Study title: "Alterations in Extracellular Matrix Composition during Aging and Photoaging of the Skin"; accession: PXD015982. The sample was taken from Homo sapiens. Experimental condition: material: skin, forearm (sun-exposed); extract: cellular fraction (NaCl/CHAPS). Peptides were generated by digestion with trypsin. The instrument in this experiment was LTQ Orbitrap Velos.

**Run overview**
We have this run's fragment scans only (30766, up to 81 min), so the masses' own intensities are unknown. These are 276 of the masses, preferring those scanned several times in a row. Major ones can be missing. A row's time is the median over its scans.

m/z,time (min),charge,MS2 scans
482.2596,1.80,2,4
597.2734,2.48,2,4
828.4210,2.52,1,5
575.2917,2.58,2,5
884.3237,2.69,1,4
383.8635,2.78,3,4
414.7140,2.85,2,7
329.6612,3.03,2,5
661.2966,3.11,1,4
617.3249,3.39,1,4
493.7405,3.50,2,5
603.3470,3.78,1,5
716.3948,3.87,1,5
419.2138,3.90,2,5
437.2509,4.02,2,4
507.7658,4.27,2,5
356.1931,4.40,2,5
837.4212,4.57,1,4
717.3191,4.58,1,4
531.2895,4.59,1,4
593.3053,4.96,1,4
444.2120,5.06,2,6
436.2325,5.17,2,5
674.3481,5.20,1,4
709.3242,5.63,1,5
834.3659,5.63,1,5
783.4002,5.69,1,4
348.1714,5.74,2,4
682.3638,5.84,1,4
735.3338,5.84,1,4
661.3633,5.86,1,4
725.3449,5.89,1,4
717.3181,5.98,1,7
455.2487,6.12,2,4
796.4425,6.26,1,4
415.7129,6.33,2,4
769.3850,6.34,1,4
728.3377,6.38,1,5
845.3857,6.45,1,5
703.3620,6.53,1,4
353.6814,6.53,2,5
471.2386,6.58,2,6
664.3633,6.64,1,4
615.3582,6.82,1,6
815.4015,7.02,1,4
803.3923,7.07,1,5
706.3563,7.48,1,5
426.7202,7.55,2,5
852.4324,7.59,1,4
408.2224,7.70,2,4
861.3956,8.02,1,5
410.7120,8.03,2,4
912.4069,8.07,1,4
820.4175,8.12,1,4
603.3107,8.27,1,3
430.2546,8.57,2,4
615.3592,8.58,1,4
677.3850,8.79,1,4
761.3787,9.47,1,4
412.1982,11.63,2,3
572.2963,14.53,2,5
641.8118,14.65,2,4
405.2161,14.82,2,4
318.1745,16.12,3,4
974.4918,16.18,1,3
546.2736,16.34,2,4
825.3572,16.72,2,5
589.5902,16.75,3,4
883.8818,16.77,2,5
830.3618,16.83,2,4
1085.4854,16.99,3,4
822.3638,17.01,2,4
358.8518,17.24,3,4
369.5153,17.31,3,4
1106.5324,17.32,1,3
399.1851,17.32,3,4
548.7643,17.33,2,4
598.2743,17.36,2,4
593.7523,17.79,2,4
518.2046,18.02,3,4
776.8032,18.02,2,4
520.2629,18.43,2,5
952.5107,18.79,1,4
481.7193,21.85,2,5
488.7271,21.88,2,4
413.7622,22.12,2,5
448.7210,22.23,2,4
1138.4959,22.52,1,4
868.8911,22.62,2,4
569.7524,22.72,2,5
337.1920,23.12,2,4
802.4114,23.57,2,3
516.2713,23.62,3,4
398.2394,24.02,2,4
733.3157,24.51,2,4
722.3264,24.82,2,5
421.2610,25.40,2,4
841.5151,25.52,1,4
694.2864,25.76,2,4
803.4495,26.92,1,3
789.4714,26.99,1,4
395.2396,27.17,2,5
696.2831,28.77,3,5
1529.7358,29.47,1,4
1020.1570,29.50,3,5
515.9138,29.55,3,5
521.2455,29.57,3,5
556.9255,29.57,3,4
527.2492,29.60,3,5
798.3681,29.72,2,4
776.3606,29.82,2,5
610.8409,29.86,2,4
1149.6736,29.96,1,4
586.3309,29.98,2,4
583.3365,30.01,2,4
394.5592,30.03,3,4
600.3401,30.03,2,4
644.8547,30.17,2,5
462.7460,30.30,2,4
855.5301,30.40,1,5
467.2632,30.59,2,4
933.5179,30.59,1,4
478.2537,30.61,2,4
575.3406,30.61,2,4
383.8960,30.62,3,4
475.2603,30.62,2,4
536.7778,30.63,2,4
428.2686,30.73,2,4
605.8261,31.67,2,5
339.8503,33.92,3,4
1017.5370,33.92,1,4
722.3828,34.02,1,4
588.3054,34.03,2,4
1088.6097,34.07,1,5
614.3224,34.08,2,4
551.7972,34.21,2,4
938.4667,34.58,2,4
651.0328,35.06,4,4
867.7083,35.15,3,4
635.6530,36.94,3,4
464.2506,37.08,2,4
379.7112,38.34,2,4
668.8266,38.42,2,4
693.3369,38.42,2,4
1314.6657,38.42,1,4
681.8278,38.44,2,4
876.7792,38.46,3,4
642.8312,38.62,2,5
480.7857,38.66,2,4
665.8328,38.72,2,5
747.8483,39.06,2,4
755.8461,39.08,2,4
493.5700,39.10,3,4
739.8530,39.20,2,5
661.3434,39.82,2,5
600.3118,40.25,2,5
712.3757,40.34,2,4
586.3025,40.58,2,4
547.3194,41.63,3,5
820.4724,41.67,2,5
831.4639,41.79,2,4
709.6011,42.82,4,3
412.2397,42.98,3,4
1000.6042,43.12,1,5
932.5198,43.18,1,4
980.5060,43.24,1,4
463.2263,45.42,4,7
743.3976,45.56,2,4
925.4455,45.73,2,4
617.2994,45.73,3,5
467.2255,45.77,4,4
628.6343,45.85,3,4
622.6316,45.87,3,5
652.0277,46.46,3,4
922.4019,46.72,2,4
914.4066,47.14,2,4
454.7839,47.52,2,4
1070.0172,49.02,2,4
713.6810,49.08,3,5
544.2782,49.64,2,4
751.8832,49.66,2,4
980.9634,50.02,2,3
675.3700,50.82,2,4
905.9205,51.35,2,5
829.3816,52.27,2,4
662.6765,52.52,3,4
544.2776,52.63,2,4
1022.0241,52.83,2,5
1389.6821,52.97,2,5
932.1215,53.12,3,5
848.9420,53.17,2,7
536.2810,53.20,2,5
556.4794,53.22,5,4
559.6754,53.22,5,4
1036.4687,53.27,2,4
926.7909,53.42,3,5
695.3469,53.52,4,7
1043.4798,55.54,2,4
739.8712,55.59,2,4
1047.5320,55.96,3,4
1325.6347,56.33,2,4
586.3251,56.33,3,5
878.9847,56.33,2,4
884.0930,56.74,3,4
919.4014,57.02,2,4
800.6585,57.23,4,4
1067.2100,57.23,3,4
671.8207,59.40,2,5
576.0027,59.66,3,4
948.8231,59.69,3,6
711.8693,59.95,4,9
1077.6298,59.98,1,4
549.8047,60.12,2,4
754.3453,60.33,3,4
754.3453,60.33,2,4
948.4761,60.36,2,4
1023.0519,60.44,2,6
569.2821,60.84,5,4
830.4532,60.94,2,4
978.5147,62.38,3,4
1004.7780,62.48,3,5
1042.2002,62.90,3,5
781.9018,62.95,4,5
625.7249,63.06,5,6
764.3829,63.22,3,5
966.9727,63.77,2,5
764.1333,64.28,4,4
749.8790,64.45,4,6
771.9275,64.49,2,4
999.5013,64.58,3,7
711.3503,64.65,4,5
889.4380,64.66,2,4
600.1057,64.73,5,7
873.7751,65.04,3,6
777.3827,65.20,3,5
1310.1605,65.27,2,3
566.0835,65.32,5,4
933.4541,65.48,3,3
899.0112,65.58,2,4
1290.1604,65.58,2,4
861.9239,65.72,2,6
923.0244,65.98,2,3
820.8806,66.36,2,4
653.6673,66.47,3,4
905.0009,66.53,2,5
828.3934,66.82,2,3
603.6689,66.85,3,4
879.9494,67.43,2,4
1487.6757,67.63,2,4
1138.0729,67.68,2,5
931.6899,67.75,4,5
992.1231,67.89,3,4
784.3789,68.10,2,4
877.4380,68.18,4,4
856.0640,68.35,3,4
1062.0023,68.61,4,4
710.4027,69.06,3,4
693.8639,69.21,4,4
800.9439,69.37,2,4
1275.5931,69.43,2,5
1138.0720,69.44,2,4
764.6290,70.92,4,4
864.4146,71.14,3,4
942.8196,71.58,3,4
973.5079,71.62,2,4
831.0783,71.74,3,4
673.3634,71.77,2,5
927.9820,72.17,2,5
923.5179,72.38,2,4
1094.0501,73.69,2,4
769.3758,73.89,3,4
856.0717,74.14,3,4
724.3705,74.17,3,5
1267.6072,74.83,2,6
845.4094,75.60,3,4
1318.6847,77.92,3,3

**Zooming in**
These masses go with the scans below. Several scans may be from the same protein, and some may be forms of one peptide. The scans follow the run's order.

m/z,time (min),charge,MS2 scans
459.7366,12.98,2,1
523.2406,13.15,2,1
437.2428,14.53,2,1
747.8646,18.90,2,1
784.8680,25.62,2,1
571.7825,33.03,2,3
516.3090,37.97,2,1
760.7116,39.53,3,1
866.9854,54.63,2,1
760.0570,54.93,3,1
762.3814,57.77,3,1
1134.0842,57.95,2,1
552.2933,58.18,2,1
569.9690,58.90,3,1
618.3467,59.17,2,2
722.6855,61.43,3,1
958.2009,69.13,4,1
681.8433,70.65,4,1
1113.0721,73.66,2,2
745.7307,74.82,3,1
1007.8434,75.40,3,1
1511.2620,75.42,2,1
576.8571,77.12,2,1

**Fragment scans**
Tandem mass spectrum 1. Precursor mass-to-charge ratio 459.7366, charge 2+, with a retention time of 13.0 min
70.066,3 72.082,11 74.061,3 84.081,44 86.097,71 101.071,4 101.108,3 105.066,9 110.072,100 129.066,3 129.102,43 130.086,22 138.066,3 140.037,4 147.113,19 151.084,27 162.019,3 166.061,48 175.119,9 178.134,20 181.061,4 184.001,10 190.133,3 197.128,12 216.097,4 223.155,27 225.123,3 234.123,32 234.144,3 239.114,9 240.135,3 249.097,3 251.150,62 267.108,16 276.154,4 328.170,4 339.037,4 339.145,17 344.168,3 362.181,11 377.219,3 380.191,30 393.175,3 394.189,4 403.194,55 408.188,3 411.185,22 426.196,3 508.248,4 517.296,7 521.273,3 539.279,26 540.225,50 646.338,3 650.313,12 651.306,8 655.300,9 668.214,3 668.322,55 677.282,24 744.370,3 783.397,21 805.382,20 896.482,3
Call: LHELQEK with a sodium ion in place of a proton (+21.982 Da); the site is not settled
ID confidence: highly likely
Protein: Apolipoprotein A-I (APOA1, P02647)
Fragment ions: 147.113 -> y1; 426.196 -> y3; 539.279 -> y4; 668.322 -> y5; 805.382 -> y6; 403.194 -> y6++; 251.150 -> b2; 380.191 -> b3; 129.102 -> y1-H2O; 130.086 -> y1-NH3; 408.188 -> y3-H2O; 521.273 -> y4-H2O; 650.313 -> y5-H2O; 394.189 -> y6-H2O++; 362.181 -> b3-H2O; 223.155 -> a2; 239.114 -> internal-HE-CO; 249.097 -> internal-HE-H2O; 267.108 -> internal-HE; 393.175 -> internal-LQE[Cation:Na]; 508.248 -> internal-HELQ; 84.081 -> immonium K-NH3; 86.097 -> immonium L/I; 101.071 -> immonium Q; 101.108 -> immonium K; 110.072 -> immonium H

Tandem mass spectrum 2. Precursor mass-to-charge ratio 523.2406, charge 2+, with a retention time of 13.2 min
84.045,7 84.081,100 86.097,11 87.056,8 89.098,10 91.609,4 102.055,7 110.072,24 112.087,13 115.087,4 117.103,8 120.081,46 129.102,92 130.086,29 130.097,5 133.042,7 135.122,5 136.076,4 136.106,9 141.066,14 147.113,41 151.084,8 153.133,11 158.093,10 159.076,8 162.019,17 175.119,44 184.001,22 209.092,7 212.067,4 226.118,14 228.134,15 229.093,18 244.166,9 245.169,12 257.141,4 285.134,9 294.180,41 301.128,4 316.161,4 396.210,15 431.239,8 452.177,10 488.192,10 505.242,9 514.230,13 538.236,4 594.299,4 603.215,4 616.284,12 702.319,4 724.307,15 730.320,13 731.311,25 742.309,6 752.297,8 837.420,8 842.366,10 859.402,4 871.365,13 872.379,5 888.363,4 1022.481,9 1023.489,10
Call: ADKDYHFK with a sodium ion in place of a proton (+21.982 Da) (unlocalised)
ID confidence: highly likely
Protein: Nucleophosmin (NPM1, P06748)
Fragment ions: 147.113 -> y1; 294.180 -> y2; 431.239 -> y3; 594.299 -> y4; 837.420 -> y6; 452.177 -> b4; 752.297 -> b6; 129.102 -> y1-H2O; 130.086 -> y1-NH3; 514.230 -> p-H2O++; 84.081 -> immonium K-NH3; 110.072 -> immonium H; 120.081 -> immonium F; 136.076 -> immonium Y

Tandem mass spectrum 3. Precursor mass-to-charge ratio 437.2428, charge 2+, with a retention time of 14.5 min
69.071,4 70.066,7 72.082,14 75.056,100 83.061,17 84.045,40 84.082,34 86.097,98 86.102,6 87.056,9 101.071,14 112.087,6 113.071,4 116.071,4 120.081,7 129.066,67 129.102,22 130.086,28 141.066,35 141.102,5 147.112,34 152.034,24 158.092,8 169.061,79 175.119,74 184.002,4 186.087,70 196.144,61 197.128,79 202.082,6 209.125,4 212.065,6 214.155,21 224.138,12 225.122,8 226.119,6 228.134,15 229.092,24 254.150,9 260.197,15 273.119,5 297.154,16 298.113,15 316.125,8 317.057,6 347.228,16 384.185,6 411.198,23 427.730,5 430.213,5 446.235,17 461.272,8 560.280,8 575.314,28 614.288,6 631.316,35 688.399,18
Call: GQINNSIK
ID confidence: almost certain
Protein: Serpin B5 (SERPINB5, P36952)
Fragment ions: 147.112 -> y1; 260.197 -> y2; 347.228 -> y3; 461.272 -> y4; 575.314 -> y5; 688.399 -> y6; 186.087 -> b2; 614.288 -> b6; 129.102 -> y1-H2O; 130.086 -> y1-NH3; 169.061 -> b2-NH3; 158.092 -> a2; 298.113 -> internal-NNS-H2O; 316.125 -> internal-NNS; 84.045 -> immonium Q-NH3; 84.082 -> immonium K-NH3; 86.097 -> immonium L/I; 87.056 -> immonium N; 101.071 -> immonium Q

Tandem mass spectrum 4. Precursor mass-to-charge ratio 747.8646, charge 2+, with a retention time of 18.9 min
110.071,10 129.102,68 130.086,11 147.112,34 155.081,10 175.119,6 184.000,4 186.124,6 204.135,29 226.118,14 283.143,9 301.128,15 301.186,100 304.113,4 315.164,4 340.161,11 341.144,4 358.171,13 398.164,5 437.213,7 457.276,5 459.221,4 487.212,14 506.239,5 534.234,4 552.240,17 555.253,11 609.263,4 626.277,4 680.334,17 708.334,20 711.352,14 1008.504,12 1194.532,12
Call: GDKGEPGGPGADGVPGK
ID confidence: highly likely
Protein: Collagen alpha-1(III) chain (COL3A1, P02461)
Fragment ions: 147.112 -> y1; 204.135 -> y2; 301.186 -> y3; 457.276 -> y5; 1008.504 -> y12; 358.171 -> b4; 487.212 -> b5; 1194.532 -> b14; 129.102 -> y1-H2O; 130.086 -> y1-NH3; 186.124 -> y2-H2O; 283.143 -> b3-H2O; 340.161 -> b4-H2O; 341.144 -> b4-NH3; 459.221 -> a5; 155.081 -> internal-PG; 226.118 -> internal-PGA; 315.164 -> internal-KGE; 398.164 -> internal-PGADG; 437.213 -> internal-PGGPGA

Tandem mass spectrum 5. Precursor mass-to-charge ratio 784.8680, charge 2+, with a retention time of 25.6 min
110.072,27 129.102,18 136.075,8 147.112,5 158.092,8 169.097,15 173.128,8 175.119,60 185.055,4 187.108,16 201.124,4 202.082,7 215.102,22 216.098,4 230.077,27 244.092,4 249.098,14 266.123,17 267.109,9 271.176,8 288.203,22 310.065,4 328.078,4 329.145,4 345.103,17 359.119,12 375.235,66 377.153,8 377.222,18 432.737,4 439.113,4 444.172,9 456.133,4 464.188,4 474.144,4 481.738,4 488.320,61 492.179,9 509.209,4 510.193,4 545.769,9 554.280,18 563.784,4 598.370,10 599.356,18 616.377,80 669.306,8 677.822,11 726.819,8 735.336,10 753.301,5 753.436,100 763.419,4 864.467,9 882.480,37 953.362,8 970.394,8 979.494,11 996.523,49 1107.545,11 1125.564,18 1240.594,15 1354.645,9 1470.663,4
Call: VDNDENEHQLSLR
ID confidence: almost certain
Protein: Nucleophosmin (NPM1, P06748)
Fragment ions: 175.119 -> y1; 288.203 -> y2; 375.235 -> y3; 488.320 -> y4; 616.377 -> y5; 753.436 -> y6; 377.222 -> y6++; 882.480 -> y7; 996.523 -> y8; 1125.564 -> y9; 1240.594 -> y10; 1354.645 -> y11; 677.822 -> y11++; 735.336 -> y12++; 215.102 -> b2; 329.145 -> b3; 444.172 -> b4; 953.362 -> b8; 158.092 -> y1-NH3; 271.176 -> y2-NH3; 598.370 -> y5-H2O; 599.356 -> y5-NH3; 864.467 -> y7-H2O; 432.737 -> y7-H2O++; 979.494 -> y8-NH3; 1107.545 -> y9-H2O; 554.280 -> y9-H2O++; 669.306 -> y11-NH3++; 726.819 -> y12-NH3++; 187.108 -> a2; 173.128 -> internal-LS-CO; 201.124 -> internal-LS; 202.082 -> internal-DN-CO; 216.098 -> internal-EN-CO; 230.077 -> internal-DN; 244.092 -> internal-EN; 249.098 -> internal-EH-H2O; 266.123 -> internal-HQ; 267.109 -> internal-EH; 345.103 -> internal-DND; 359.119 -> internal-NDE; 474.144 -> internal-DNDE; 509.209 -> internal-NEHQ; 510.193 -> internal-ENEH; 110.072 -> immonium H

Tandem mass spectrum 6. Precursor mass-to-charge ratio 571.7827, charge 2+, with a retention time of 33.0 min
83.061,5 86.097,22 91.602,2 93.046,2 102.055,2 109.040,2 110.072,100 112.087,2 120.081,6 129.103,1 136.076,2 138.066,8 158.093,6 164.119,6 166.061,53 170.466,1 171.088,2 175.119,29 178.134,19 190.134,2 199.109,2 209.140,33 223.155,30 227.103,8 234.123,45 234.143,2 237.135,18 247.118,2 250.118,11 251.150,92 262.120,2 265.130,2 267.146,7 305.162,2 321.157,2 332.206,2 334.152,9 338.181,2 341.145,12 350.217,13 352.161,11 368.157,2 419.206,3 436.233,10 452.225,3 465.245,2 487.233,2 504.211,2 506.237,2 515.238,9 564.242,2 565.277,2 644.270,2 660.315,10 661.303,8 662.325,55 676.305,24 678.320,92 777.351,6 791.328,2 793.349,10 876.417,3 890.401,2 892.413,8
Call: LHVDP[Oxidation]ENFR
ID confidence: more likely than not
Protein: Hemoglobin subunit beta (HBB, P68871) (or a close relative), if the peptide is right
Fragment ions: 175.119 -> y1; 436.233 -> y3; 565.277 -> y4; 678.320 -> y5; 793.349 -> y6; 892.413 -> y7; 515.238 -> y8++; 251.150 -> b2; 350.217 -> b3; 465.245 -> b4; 158.093 -> y1-NH3; 305.162 -> y2-NH3; 419.206 -> y3-NH3; 660.315 -> y5-H2O; 661.303 -> y5-NH3; 506.237 -> y8-H2O++; 332.206 -> b3-H2O; 223.155 -> a2; 209.140 -> internal-HV-CO; 234.123 -> internal-NF-CO; 237.135 -> internal-HV; 262.120 -> internal-NF; 352.161 -> internal-HVD; 504.211 -> internal-P[Oxidation]ENF; 86.097 -> immonium L/I; 102.055 -> immonium E; 110.072 -> immonium H; 112.087 -> immonium R-NH3; 120.081 -> immonium F

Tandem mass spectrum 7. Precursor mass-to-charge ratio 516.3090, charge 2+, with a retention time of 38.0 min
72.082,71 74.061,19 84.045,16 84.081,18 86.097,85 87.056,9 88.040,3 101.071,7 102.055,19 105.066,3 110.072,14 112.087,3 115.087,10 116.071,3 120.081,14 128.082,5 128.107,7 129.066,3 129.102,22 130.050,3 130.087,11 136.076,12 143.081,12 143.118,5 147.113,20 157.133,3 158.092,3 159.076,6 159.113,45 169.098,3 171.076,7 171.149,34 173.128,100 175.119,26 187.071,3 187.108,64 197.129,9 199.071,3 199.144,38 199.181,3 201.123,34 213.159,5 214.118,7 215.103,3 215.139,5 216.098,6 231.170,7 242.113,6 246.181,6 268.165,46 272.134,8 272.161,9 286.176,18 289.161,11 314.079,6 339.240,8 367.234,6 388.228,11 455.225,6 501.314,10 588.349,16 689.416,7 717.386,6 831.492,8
Call: SIAAATSALVK
ID confidence: almost certain
Protein: Talin-1 (TLN1, Q9Y490) (or a close relative)
Fragment ions: 147.113 -> y1; 246.181 -> y2; 689.416 -> y7; 831.492 -> y9; 201.123 -> b2; 272.161 -> b3; 129.102 -> y1-H2O; 130.087 -> y1-NH3; 173.128 -> a2; 214.118 -> internal-AAA; 72.082 -> immonium V; 74.061 -> immonium T; 84.081 -> immonium K-NH3; 86.097 -> immonium L/I

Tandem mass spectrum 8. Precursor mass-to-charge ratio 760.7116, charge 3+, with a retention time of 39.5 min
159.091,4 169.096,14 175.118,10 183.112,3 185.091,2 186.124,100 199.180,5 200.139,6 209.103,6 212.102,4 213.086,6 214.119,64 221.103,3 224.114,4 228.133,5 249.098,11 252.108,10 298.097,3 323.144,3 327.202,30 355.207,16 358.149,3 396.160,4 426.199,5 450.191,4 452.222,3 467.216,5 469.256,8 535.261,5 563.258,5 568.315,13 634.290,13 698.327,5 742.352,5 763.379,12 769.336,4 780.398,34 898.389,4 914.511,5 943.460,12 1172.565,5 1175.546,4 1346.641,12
Call: NVIIWGNHSSTQYPDVNHAK
ID confidence: almost certain
Protein: Malate dehydrogenase, cytoplasmic (MDH1, P40925)
Fragment ions: 355.207 -> y3; 469.256 -> y4; 568.315 -> y5; 780.398 -> y7; 943.460 -> y8; 1172.565 -> y10; 1346.641 -> y12; 742.352 -> y13++; 214.119 -> b2; 327.202 -> b3; 200.139 -> y2-H2O; 452.222 -> y4-NH3; 763.379 -> y7-NH3; 186.124 -> a2; 185.091 -> internal-PD-CO; 209.103 -> internal-HA; 213.086 -> internal-PD; 224.114 -> internal-NH-CO; 252.108 -> internal-NH; 323.144 -> internal-NHA; 358.149 -> internal-WGN; 396.160 -> internal-GNHS; 426.199 -> internal-PDVN; 563.258 -> internal-PDVNH; 634.290 -> internal-PDVNHA; 159.091 -> immonium W

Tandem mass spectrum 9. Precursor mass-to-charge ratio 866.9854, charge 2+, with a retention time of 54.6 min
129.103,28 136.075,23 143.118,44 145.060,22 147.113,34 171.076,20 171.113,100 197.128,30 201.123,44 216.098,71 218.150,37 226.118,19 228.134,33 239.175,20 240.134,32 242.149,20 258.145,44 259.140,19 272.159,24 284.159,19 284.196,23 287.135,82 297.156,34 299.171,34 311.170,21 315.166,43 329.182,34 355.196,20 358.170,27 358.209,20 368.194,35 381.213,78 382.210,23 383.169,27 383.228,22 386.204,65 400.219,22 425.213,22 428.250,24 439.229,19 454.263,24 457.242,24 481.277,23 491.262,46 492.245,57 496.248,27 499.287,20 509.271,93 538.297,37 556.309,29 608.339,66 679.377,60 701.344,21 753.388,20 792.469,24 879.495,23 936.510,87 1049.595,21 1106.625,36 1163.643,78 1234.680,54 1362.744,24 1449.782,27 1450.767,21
Call: VAISGAAGGLGSLAVQYAK
ID confidence: almost certain
Protein: Alcohol dehydrogenase 1 (ADH1, P00330, Saccharomyces cerevisiae), a common contaminant
Fragment ions: 147.113 -> y1; 218.150 -> y2; 381.213 -> y3; 509.271 -> y4; 608.339 -> y5; 679.377 -> y6; 879.495 -> y8; 936.510 -> y9; 1049.595 -> y10; 1106.625 -> y11; 1163.643 -> y12; 1234.680 -> y13; 1362.744 -> y15; 171.113 -> b2; 284.196 -> b3; 428.250 -> b5; 499.287 -> b6; 129.103 -> y1-H2O; 201.123 -> y2-NH3; 491.262 -> y4-H2O; 492.245 -> y4-NH3; 481.277 -> b6-H2O; 143.118 -> a2; 145.060 -> internal-SG; 216.098 -> internal-SGA; 228.134 -> internal-VQ; 240.134 -> internal-ISG-H2O; 258.145 -> internal-ISG; 272.159 -> internal-AIS; 287.135 -> internal-SGAA; 299.171 -> internal-AVQ; 315.166 -> internal-GLGS; 329.182 -> internal-AISG; 136.075 -> immonium Y

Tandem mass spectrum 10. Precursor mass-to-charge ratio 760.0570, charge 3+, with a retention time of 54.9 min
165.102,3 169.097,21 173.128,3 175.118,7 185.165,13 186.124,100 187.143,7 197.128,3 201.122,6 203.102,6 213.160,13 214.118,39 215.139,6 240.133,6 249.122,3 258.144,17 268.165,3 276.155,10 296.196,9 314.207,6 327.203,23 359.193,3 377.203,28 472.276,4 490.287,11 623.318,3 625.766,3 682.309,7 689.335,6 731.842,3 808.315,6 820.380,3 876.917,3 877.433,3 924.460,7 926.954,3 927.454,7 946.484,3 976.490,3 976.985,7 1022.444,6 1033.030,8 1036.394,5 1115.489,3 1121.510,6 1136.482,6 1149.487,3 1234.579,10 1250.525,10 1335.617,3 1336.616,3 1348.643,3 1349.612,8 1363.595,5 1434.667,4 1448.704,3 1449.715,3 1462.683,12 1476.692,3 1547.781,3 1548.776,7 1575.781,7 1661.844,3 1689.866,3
Call: NVLVTLYERDEDNNLLTEK
ID confidence: highly likely
Protein: SPARC (SPARC, P09486)
Fragment ions: 276.155 -> y2; 377.203 -> y3; 490.287 -> y4; 946.484 -> y8; 926.954 -> y15++; 976.490 -> y16++; 1033.030 -> y17++; 214.118 -> b2; 327.203 -> b3; 258.144 -> y2-H2O; 359.193 -> y3-H2O; 472.276 -> y4-H2O; 186.124 -> a2; 173.128 -> internal-VT-CO; 185.165 -> internal-VL-CO; 187.143 -> internal-TL-CO; 197.128 -> internal-TL-H2O; 201.122 -> internal-VT; 213.160 -> internal-VL; 215.139 -> internal-TL; 296.196 -> internal-LVT-H2O; 314.207 -> internal-LVT

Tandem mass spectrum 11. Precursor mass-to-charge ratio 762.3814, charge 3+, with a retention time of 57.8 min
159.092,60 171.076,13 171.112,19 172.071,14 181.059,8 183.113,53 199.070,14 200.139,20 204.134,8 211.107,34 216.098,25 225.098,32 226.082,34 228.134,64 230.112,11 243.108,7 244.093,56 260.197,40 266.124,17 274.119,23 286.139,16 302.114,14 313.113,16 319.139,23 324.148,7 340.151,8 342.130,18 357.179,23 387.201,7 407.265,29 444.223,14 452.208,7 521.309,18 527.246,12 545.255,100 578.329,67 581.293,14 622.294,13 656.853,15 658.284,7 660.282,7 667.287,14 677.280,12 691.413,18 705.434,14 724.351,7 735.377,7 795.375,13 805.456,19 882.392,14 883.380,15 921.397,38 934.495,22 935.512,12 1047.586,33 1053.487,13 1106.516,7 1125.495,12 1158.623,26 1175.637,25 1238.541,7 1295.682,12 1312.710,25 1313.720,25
Call: INESTQNWHQLENIGNFIK
ID confidence: almost certain
Protein: Calponin-1 (CNN1, P51911)
Fragment ions: 260.197 -> y2; 407.265 -> y3; 204.134 -> y3++; 521.309 -> y4; 578.329 -> y5; 691.413 -> y6; 805.456 -> y7; 934.495 -> y8; 1047.586 -> y9; 1175.637 -> y10; 1312.710 -> y11; 656.853 -> y11++; 228.134 -> b2; 357.179 -> b3; 545.255 -> b5; 1238.541 -> b10; 1158.623 -> y10-NH3; 1295.682 -> y11-NH3; 211.107 -> b2-NH3; 340.151 -> b3-NH3; 527.246 -> b5-H2O; 200.139 -> a2; 171.112 -> internal-IG; 172.071 -> internal-GN; 216.098 -> internal-NE-CO; 226.082 -> internal-NE-H2O; 230.112 -> internal-TQ; 243.108 -> internal-QN; 244.093 -> internal-NE; 266.124 -> internal-HQ; 319.139 -> internal-GNF; 324.148 -> internal-WH; 159.092 -> immonium W; 1313.720 -> y11 iso1

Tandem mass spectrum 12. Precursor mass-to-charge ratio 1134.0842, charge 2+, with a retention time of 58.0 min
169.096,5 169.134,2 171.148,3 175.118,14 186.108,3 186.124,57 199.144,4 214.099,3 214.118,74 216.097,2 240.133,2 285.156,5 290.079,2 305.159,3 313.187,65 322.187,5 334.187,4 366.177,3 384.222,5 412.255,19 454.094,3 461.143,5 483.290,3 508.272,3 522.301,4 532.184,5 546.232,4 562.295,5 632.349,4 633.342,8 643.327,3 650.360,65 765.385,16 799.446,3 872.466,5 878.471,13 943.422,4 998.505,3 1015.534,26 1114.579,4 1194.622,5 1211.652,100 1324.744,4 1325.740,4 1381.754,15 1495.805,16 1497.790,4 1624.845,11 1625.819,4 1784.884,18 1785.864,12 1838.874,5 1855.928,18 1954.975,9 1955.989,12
Call: NVVVAC[Carbamidomethyl]ENGLPVHLDQSIFR
ID confidence: almost certain
Protein: Angiogenin (ANG, P03950)
Fragment ions: 175.118 -> y1; 322.187 -> y2; 522.301 -> y4; 650.360 -> y5; 765.385 -> y6; 878.471 -> y7; 1015.534 -> y8; 1114.579 -> y9; 1211.652 -> y10; 1324.744 -> y11; 1381.754 -> y12; 1495.805 -> y13; 1624.845 -> y14; 1784.884 -> y15; 1855.928 -> y16; 1954.975 -> y17; 214.118 -> b2; 313.187 -> b3; 412.255 -> b4; 483.290 -> b5; 643.327 -> b6; 943.422 -> b9; 305.159 -> y2-NH3; 632.349 -> y5-H2O; 633.342 -> y5-NH3; 998.505 -> y8-NH3; 1194.622 -> y10-NH3; 1838.874 -> y16-NH3; 186.124 -> a2; 171.148 -> internal-VV-CO; 199.144 -> internal-VV; 216.097 -> internal-QS; 285.156 -> internal-NGL; 290.079 -> internal-C[Carbamidomethyl]E; 334.187 -> internal-PVH; 366.177 -> internal-HLD; 461.143 -> internal-C[Carbamidomethyl]ENG; 562.295 -> internal-PVHLD; 1325.740 -> y11 iso1; 1955.989 -> y17 iso1

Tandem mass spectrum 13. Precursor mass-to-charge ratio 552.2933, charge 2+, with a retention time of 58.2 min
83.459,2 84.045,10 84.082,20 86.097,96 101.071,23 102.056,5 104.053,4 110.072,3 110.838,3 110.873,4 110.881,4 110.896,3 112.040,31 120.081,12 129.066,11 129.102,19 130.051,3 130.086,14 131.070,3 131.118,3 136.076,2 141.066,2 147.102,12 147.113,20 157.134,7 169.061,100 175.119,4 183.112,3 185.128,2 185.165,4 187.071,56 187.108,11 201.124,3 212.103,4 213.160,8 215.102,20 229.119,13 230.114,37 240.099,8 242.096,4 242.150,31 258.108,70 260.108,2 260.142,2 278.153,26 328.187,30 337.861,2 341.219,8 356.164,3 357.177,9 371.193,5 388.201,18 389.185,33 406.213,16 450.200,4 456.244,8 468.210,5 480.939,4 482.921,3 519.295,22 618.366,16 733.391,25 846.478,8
Call: [Acetyl]-SGALDVLQMK
ID confidence: almost certain
Protein: Small ribosomal subunit protein uS2 (RPSA, P08865) (or a close relative)
Fragment ions: 147.113 -> y1; 278.153 -> y2; 406.213 -> y3; 519.295 -> y4; 618.366 -> y5; 733.391 -> y6; 846.478 -> y7; 130.051 -> b1; 187.071 -> b2; 258.108 -> b3; 371.193 -> b4; 129.102 -> y1-H2O; 130.086 -> y1-NH3; 260.142 -> y2-H2O; 388.201 -> y3-H2O; 389.185 -> y3-NH3; 169.061 -> b2-H2O; 240.099 -> b3-H2O; 468.210 -> b5-H2O; 102.056 -> a1; 230.114 -> a3; 129.066 -> internal-GA; 157.134 -> internal-AL-CO; 185.128 -> internal-AL; 185.165 -> internal-VL-CO; 187.108 -> internal-DV-CO; 201.124 -> internal-LD-CO; 213.160 -> internal-VL; 215.102 -> internal-DV; 229.119 -> internal-LD; 242.150 -> internal-LQ; 260.108 -> internal-QM; 328.187 -> internal-LDV; 341.219 -> internal-VLQ; 357.177 -> internal-GALD; 456.244 -> internal-DVLQ; 84.045 -> immonium Q-NH3; 84.082 -> immonium K-NH3; 86.097 -> immonium L/I; 101.071 -> immonium Q; 104.053 -> immonium M

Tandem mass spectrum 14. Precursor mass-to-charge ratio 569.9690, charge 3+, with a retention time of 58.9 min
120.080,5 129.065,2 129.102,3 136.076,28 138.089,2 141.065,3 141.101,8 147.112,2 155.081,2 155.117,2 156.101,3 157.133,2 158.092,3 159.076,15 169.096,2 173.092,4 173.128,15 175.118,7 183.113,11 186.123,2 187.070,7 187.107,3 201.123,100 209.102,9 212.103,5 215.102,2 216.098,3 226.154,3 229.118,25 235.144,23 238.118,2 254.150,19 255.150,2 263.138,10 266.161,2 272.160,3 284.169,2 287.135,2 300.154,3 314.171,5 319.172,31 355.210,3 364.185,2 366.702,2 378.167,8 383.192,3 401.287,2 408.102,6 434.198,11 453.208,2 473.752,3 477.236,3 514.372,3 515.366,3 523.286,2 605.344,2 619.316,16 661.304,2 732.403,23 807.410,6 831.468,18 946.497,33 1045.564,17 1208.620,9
Call: DLATVYVDVLK[Carbamidomethyl]DSGR
ID confidence: highly likely
Protein: Apolipoprotein A-I (APOA1, P02647)
Fragment ions: 175.118 -> y1; 319.172 -> y3; 434.198 -> y4; 619.316 -> y5; 732.403 -> y6; 366.702 -> y6++; 831.468 -> y7; 946.497 -> y8; 473.752 -> y8++; 1045.564 -> y9; 523.286 -> y9++; 1208.620 -> y10; 229.118 -> b2; 300.154 -> b3; 158.092 -> y1-NH3; 383.192 -> b4-H2O; 201.123 -> a2; 272.160 -> a3; 155.081 -> internal-AT-H2O; 173.092 -> internal-AT; 187.107 -> internal-VD-CO; 215.102 -> internal-VD; 235.144 -> internal-VY-CO; 263.138 -> internal-VY; 314.171 -> internal-VDV; 364.185 -> internal-TVY; 378.167 -> internal-YVD; 477.236 -> internal-VYVD; 136.076 -> immonium Y

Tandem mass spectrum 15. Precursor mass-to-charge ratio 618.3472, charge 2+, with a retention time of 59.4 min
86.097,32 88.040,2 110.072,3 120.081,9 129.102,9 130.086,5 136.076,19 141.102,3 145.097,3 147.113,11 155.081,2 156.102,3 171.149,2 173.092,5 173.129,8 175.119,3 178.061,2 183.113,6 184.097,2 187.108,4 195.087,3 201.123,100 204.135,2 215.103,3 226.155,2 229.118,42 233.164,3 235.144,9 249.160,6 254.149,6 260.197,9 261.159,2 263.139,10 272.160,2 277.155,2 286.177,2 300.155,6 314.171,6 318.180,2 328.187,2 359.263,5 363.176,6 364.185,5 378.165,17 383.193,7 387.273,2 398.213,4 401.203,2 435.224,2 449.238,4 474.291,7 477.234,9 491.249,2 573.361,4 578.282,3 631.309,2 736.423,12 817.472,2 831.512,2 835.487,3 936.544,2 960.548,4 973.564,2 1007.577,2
Relative to scan 14, this peptide measures about 472.21 Da lighter. The peaks in common include that scan's b2 and b3. Moved by the same mass: that scan's y5 to 147.113 (y1 here), y6 to 260.197 (y2 here), y7 to 359.263 (y3 here), y8 to 474.291 (y4 here), y9 to 573.361 (y5 here).
Call: DLATVYVDVLK
ID confidence: almost certain
Protein: Apolipoprotein A-I (APOA1, P02647)
Fragment ions: 147.113 -> y1; 260.197 -> y2; 359.263 -> y3; 474.291 -> y4; 573.361 -> y5; 736.423 -> y6; 835.487 -> y7; 936.544 -> y8; 1007.577 -> y9; 229.118 -> b2; 300.155 -> b3; 401.203 -> b4; 129.102 -> y1-H2O; 130.086 -> y1-NH3; 383.193 -> b4-H2O; 88.040 -> a1; 201.123 -> a2; 272.160 -> a3; 145.097 -> internal-AT-CO; 155.081 -> internal-AT-H2O; 173.092 -> internal-AT; 187.108 -> internal-VD-CO; 215.103 -> internal-VD; 235.144 -> internal-VY-CO; 263.139 -> internal-VY; 286.177 -> internal-LAT; 314.171 -> internal-VDV; 328.187 -> internal-DVL; 364.185 -> internal-TVY; 378.165 -> internal-YVD; 435.224 -> internal-ATVY; 477.234 -> internal-VYVD; 86.097 -> immonium L/I; 136.076 -> immonium Y
Further peaks fit a co-eluting peptide: IFGVTTLDIVR [z=2] - 175.119 -> y1; 261.159 -> b2; 318.180 -> b3; 387.273 -> y3; 817.472 -> y7; 973.564 -> y9

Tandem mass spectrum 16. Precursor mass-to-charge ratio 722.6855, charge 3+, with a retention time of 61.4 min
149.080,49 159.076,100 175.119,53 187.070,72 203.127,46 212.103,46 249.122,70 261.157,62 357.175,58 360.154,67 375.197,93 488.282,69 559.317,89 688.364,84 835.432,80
Call: GEDGEM[Oxidation]VKLENLFEALNNK
ID confidence: highly likely
Protein: Caspase-14 (CASP14, P31944)
Fragment ions: 261.157 -> y2; 375.197 -> y3; 488.282 -> y4; 559.317 -> y5; 688.364 -> y6; 835.432 -> y7; 187.070 -> b2; 159.076 -> a2; 357.175 -> internal-LEN

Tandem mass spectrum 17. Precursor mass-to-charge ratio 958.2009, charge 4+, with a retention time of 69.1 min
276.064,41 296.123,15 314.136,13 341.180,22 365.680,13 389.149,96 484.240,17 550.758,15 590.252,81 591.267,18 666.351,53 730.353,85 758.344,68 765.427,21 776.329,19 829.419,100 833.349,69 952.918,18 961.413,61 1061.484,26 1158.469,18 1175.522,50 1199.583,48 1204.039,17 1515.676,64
Call: IM[Oxidation]RPTDVPDTGLLC[Carbamidomethyl]DLLWSDPDKDVQGWGENDR
ID confidence: highly likely
Protein: Serine/threonine-protein phosphatase PP1-beta catalytic subunit (PPP1CB, P62140)
Fragment ions: 590.252 -> y5; 776.329 -> y6; 833.349 -> y7; 961.413 -> y8; 1175.522 -> y10; 1515.676 -> y13; 758.344 -> y13++; 730.353 -> b6; 365.680 -> b6++; 829.419 -> b7; 1199.583 -> b11; 1158.469 -> y10-NH3; 666.351 -> b6-CH4SO; 765.427 -> b7-CH4SO; 276.064 -> internal-C[Carbamidomethyl]D; 296.123 -> internal-PTD-H2O; 314.136 -> internal-PTD; 341.180 -> internal-PDK; 389.149 -> internal-LC[Carbamidomethyl]D; 484.240 -> internal-PDTGL

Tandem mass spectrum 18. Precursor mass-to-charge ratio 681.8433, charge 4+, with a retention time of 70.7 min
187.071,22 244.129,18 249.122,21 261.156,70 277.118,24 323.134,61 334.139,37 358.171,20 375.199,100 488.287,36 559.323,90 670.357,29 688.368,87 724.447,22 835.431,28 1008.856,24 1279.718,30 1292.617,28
Relative to scan 16, the neutral mass is about 558.31 Da heavier. Recurring here: that scan's y2, y3, y4, y5, y6 and y7.
Call: EGFLKGEDGEMVKLENLFEALNNK
ID confidence: highly likely
Protein: Caspase-14 (CASP14, P31944)
Fragment ions: 261.156 -> y2; 375.199 -> y3; 488.287 -> y4; 559.323 -> y5; 688.368 -> y6; 835.431 -> y7; 187.071 -> b2; 334.139 -> b3; 244.129 -> y2-NH3; 358.171 -> y3-NH3; 670.357 -> y6-H2O; 249.122 -> internal-FE-CO; 277.118 -> internal-FE

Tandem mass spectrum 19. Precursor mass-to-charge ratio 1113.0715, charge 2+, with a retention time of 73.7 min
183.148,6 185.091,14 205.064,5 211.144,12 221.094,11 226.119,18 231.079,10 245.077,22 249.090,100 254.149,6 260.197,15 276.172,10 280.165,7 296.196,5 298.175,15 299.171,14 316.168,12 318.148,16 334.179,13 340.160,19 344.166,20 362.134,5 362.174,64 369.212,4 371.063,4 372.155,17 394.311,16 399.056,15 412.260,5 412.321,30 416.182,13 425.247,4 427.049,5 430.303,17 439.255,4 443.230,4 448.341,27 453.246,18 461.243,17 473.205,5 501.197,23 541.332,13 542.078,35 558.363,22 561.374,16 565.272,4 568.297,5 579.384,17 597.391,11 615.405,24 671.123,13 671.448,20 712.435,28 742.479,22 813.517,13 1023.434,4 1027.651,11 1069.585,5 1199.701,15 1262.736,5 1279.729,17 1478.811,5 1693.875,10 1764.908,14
Call: M[Oxidation]TLVASEDYGDTLAAIQGLLK
ID confidence: almost certain
Protein: Spectrin alpha chain, non-erythrocytic 1 (SPTAN1, Q13813)
Fragment ions: 260.197 -> y2; 430.303 -> y4; 558.363 -> y5; 671.448 -> y6; 742.479 -> y7; 813.517 -> y8; 1027.651 -> y10; 1199.701 -> y12; 1693.875 -> y16; 1764.908 -> y17; 249.090 -> b2; 362.174 -> b3; 461.243 -> b4; 541.332 -> y5-NH3; 185.091 -> b2-CH4SO; 231.079 -> b2-H2O; 298.175 -> b3-CH4SO; 344.166 -> b3-H2O; 443.230 -> b4-H2O; 221.094 -> a2; 334.179 -> a3; 245.077 -> internal-ED; 299.171 -> internal-IQG

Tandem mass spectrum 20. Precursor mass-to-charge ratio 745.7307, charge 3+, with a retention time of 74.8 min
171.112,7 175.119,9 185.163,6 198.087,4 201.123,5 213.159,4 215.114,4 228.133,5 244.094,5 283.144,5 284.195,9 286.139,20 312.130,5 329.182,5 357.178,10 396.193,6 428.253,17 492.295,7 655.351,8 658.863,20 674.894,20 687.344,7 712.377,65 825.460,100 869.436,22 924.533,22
Call: LGDAVEQGVINNTVLGYFIGR
ID confidence: almost certain
Protein: Glycine--tRNA ligase (GARS1, P41250)
Fragment ions: 175.119 -> y1; 492.295 -> y4; 655.351 -> y5; 712.377 -> y6; 825.460 -> y7; 924.533 -> y8; 171.112 -> b2; 286.139 -> b3; 357.178 -> b4; 869.436 -> b9; 215.114 -> y2-NH3; 329.182 -> a4; 185.163 -> internal-VI-CO; 201.123 -> internal-TV; 213.159 -> internal-VI; 228.133 -> internal-IN; 244.094 -> internal-GDA; 428.253 -> internal-NTVL

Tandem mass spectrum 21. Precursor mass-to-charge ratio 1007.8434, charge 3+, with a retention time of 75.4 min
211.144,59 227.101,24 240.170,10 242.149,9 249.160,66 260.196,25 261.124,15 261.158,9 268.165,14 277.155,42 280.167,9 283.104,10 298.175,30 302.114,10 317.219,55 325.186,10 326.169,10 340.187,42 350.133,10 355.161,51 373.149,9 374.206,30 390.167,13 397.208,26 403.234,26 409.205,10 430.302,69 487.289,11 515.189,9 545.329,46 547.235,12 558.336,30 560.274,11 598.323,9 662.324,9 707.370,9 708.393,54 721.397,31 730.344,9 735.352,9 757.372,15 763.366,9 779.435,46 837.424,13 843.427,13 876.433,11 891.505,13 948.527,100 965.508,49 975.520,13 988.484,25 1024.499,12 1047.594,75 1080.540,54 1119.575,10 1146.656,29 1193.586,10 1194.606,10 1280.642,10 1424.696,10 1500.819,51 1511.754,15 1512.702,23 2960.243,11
Call: YIYGPIESTIYPISGSSLDWAYDLGIK
ID confidence: almost certain
Protein: Mast cell carboxypeptidase A (CPA3, P15088)
Fragment ions: 260.196 -> y2; 317.219 -> y3; 430.302 -> y4; 545.329 -> y5; 708.393 -> y6; 779.435 -> y7; 965.508 -> y8; 1080.540 -> y9; 1280.642 -> y11; 1424.696 -> y13; 1511.754 -> y14; 277.155 -> b2; 707.370 -> b6; 1024.499 -> b9; 1119.575 -> b10-H2O; 249.160 -> a2; 268.165 -> internal-GPI; 280.167 -> internal-PIS-H2O; 298.175 -> internal-PIS; 340.187 -> internal-PIE; 350.133 -> internal-AYD; 373.149 -> internal-DWA; 374.206 -> internal-IYP; 397.208 -> internal-GPIE; 487.289 -> internal-IYPI

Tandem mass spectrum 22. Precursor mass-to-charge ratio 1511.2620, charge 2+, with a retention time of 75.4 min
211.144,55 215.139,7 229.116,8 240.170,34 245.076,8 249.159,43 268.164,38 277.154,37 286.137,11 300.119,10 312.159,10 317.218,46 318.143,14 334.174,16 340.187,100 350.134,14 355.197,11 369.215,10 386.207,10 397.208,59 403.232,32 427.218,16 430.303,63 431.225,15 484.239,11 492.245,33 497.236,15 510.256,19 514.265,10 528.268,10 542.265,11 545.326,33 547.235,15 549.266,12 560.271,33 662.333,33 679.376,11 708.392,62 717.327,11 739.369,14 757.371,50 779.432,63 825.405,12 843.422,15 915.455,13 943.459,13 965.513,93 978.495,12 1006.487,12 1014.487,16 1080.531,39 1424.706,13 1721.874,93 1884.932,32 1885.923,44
The same neutral mass as scan 21, at another charge and at about the same time. The peaks in common include that scan's y3, y4, y5, y6, y7, y8, y9 and y13.
Call: YIYGPIESTIYPISGSSLDWAYDLGIK
ID confidence: highly likely
Protein: Mast cell carboxypeptidase A (CPA3, P15088)
Fragment ions: 317.218 -> y3; 430.303 -> y4; 545.326 -> y5; 708.392 -> y6; 779.432 -> y7; 965.513 -> y8; 1080.531 -> y9; 1424.706 -> y13; 1721.874 -> y16; 1884.932 -> y17; 277.154 -> b2; 497.236 -> b4; 1006.487 -> b9-H2O; 249.159 -> a2; 211.144 -> internal-PI; 215.139 -> internal-TI; 229.116 -> internal-LD; 268.164 -> internal-GPI; 286.137 -> internal-DLG; 318.143 -> internal-YGP; 334.174 -> internal-IYG; 340.187 -> internal-PIE; 350.134 -> internal-AYD; 355.197 -> internal-PISG; 397.208 -> internal-GPIE; 427.218 -> internal-PIES; 528.268 -> internal-PIEST; 1885.923 -> y17 iso1

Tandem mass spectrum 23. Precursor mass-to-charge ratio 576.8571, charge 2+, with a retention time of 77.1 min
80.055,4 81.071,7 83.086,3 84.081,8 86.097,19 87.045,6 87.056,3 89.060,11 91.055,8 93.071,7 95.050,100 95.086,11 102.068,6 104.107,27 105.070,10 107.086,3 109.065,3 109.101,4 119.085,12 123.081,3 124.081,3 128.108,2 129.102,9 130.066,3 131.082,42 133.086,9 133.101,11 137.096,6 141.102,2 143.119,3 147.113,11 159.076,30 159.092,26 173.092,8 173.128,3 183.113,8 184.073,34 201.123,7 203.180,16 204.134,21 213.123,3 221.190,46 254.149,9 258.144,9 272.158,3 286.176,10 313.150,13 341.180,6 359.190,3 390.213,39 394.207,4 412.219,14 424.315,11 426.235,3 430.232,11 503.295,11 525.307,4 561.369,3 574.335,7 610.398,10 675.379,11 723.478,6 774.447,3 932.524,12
Call: VGTTALPPRLK
ID confidence: highly likely
Protein: Isoform 11 of Pro-neuregulin-1, membrane-bound isoform (NRG1, Q02297-11)
Fragment ions: 147.113 -> y1; 610.398 -> y5; 723.478 -> y6; 258.144 -> b3; 359.190 -> b4; 430.232 -> b5; 341.180 -> b4-H2O; 412.219 -> b5-H2O; 525.307 -> b6-H2O; 129.102 -> a2; 84.081 -> immonium K-NH3; 86.097 -> immonium L/I

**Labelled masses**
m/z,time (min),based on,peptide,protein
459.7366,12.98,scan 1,LHELQEK with a sodium ion in place of a proton (+21.982 Da) (unlocalised),APOA1
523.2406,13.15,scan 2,"ADKDYHFK, carrying a sodium ion in place of a proton (+21.982 Da) at an undetermined site",NPM1
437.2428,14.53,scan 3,GQINNSIK,SERPINB5
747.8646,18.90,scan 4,GDKGEPGGPGADGVPGK,COL3A1
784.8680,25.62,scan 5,VDNDENEHQLSLR,NPM1
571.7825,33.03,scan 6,LHVDP[Oxidation]ENFR (uncertain),"HBB (or a close relative), if the peptide is right"
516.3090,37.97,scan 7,SIAAATSALVK,TLN1 (or a close relative)
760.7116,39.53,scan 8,NVIIWGNHSSTQYPDVNHAK,MDH1
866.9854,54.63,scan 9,VAISGAAGGLGSLAVQYAK,"ADH1 of Saccharomyces cerevisiae, a contaminant"
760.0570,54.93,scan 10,NVLVTLYERDEDNNLLTEK,SPARC
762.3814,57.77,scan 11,INESTQNWHQLENIGNFIK,CNN1
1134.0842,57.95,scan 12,NVVVAC[Carbamidomethyl]ENGLPVHLDQSIFR,ANG
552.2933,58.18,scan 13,[Acetyl]-SGALDVLQMK,RPSA (or a close relative)
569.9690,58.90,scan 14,DLATVYVDVLK[Carbamidomethyl]DSGR,APOA1
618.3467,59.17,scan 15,DLATVYVDVLK,APOA1
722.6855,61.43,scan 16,GEDGEM[Oxidation]VKLENLFEALNNK,CASP14
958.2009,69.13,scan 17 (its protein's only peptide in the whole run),IM[Oxidation]RPTDVPDTGLLC[Carbamidomethyl]DLLWSDPDKDVQGWGENDR,PPP1CB (rests on one peptide)
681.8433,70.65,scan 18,EGFLKGEDGEMVKLENLFEALNNK,CASP14
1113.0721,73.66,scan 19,M[Oxidation]TLVASEDYGDTLAAIQGLLK,SPTAN1
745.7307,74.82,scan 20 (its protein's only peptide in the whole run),LGDAVEQGVINNTVLGYFIGR,GARS1 (rests on one peptide)
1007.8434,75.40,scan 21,YIYGPIESTIYPISGSSLDWAYDLGIK,CPA3
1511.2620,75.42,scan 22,YIYGPIESTIYPISGSSLDWAYDLGIK,CPA3
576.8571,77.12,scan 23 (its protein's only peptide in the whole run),VGTTALPPRLK,NRG1 (rests on one peptide)

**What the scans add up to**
- Scans 1, 14 and 15: 3 peptides of Apolipoprotein A-I (APOA1, P02647). These scans cover residues 37-51 and 158-164 of its 267 residues.
- Scans 2 and 5: 2 peptides of Nucleophosmin (NPM1, P06748). These scans cover residues 25-45 of its 294 residues.
- Scans 16 and 18: 2 peptides of Caspase-14 (CASP14, P31944). These scans cover residues 92-115 of its 242 residues.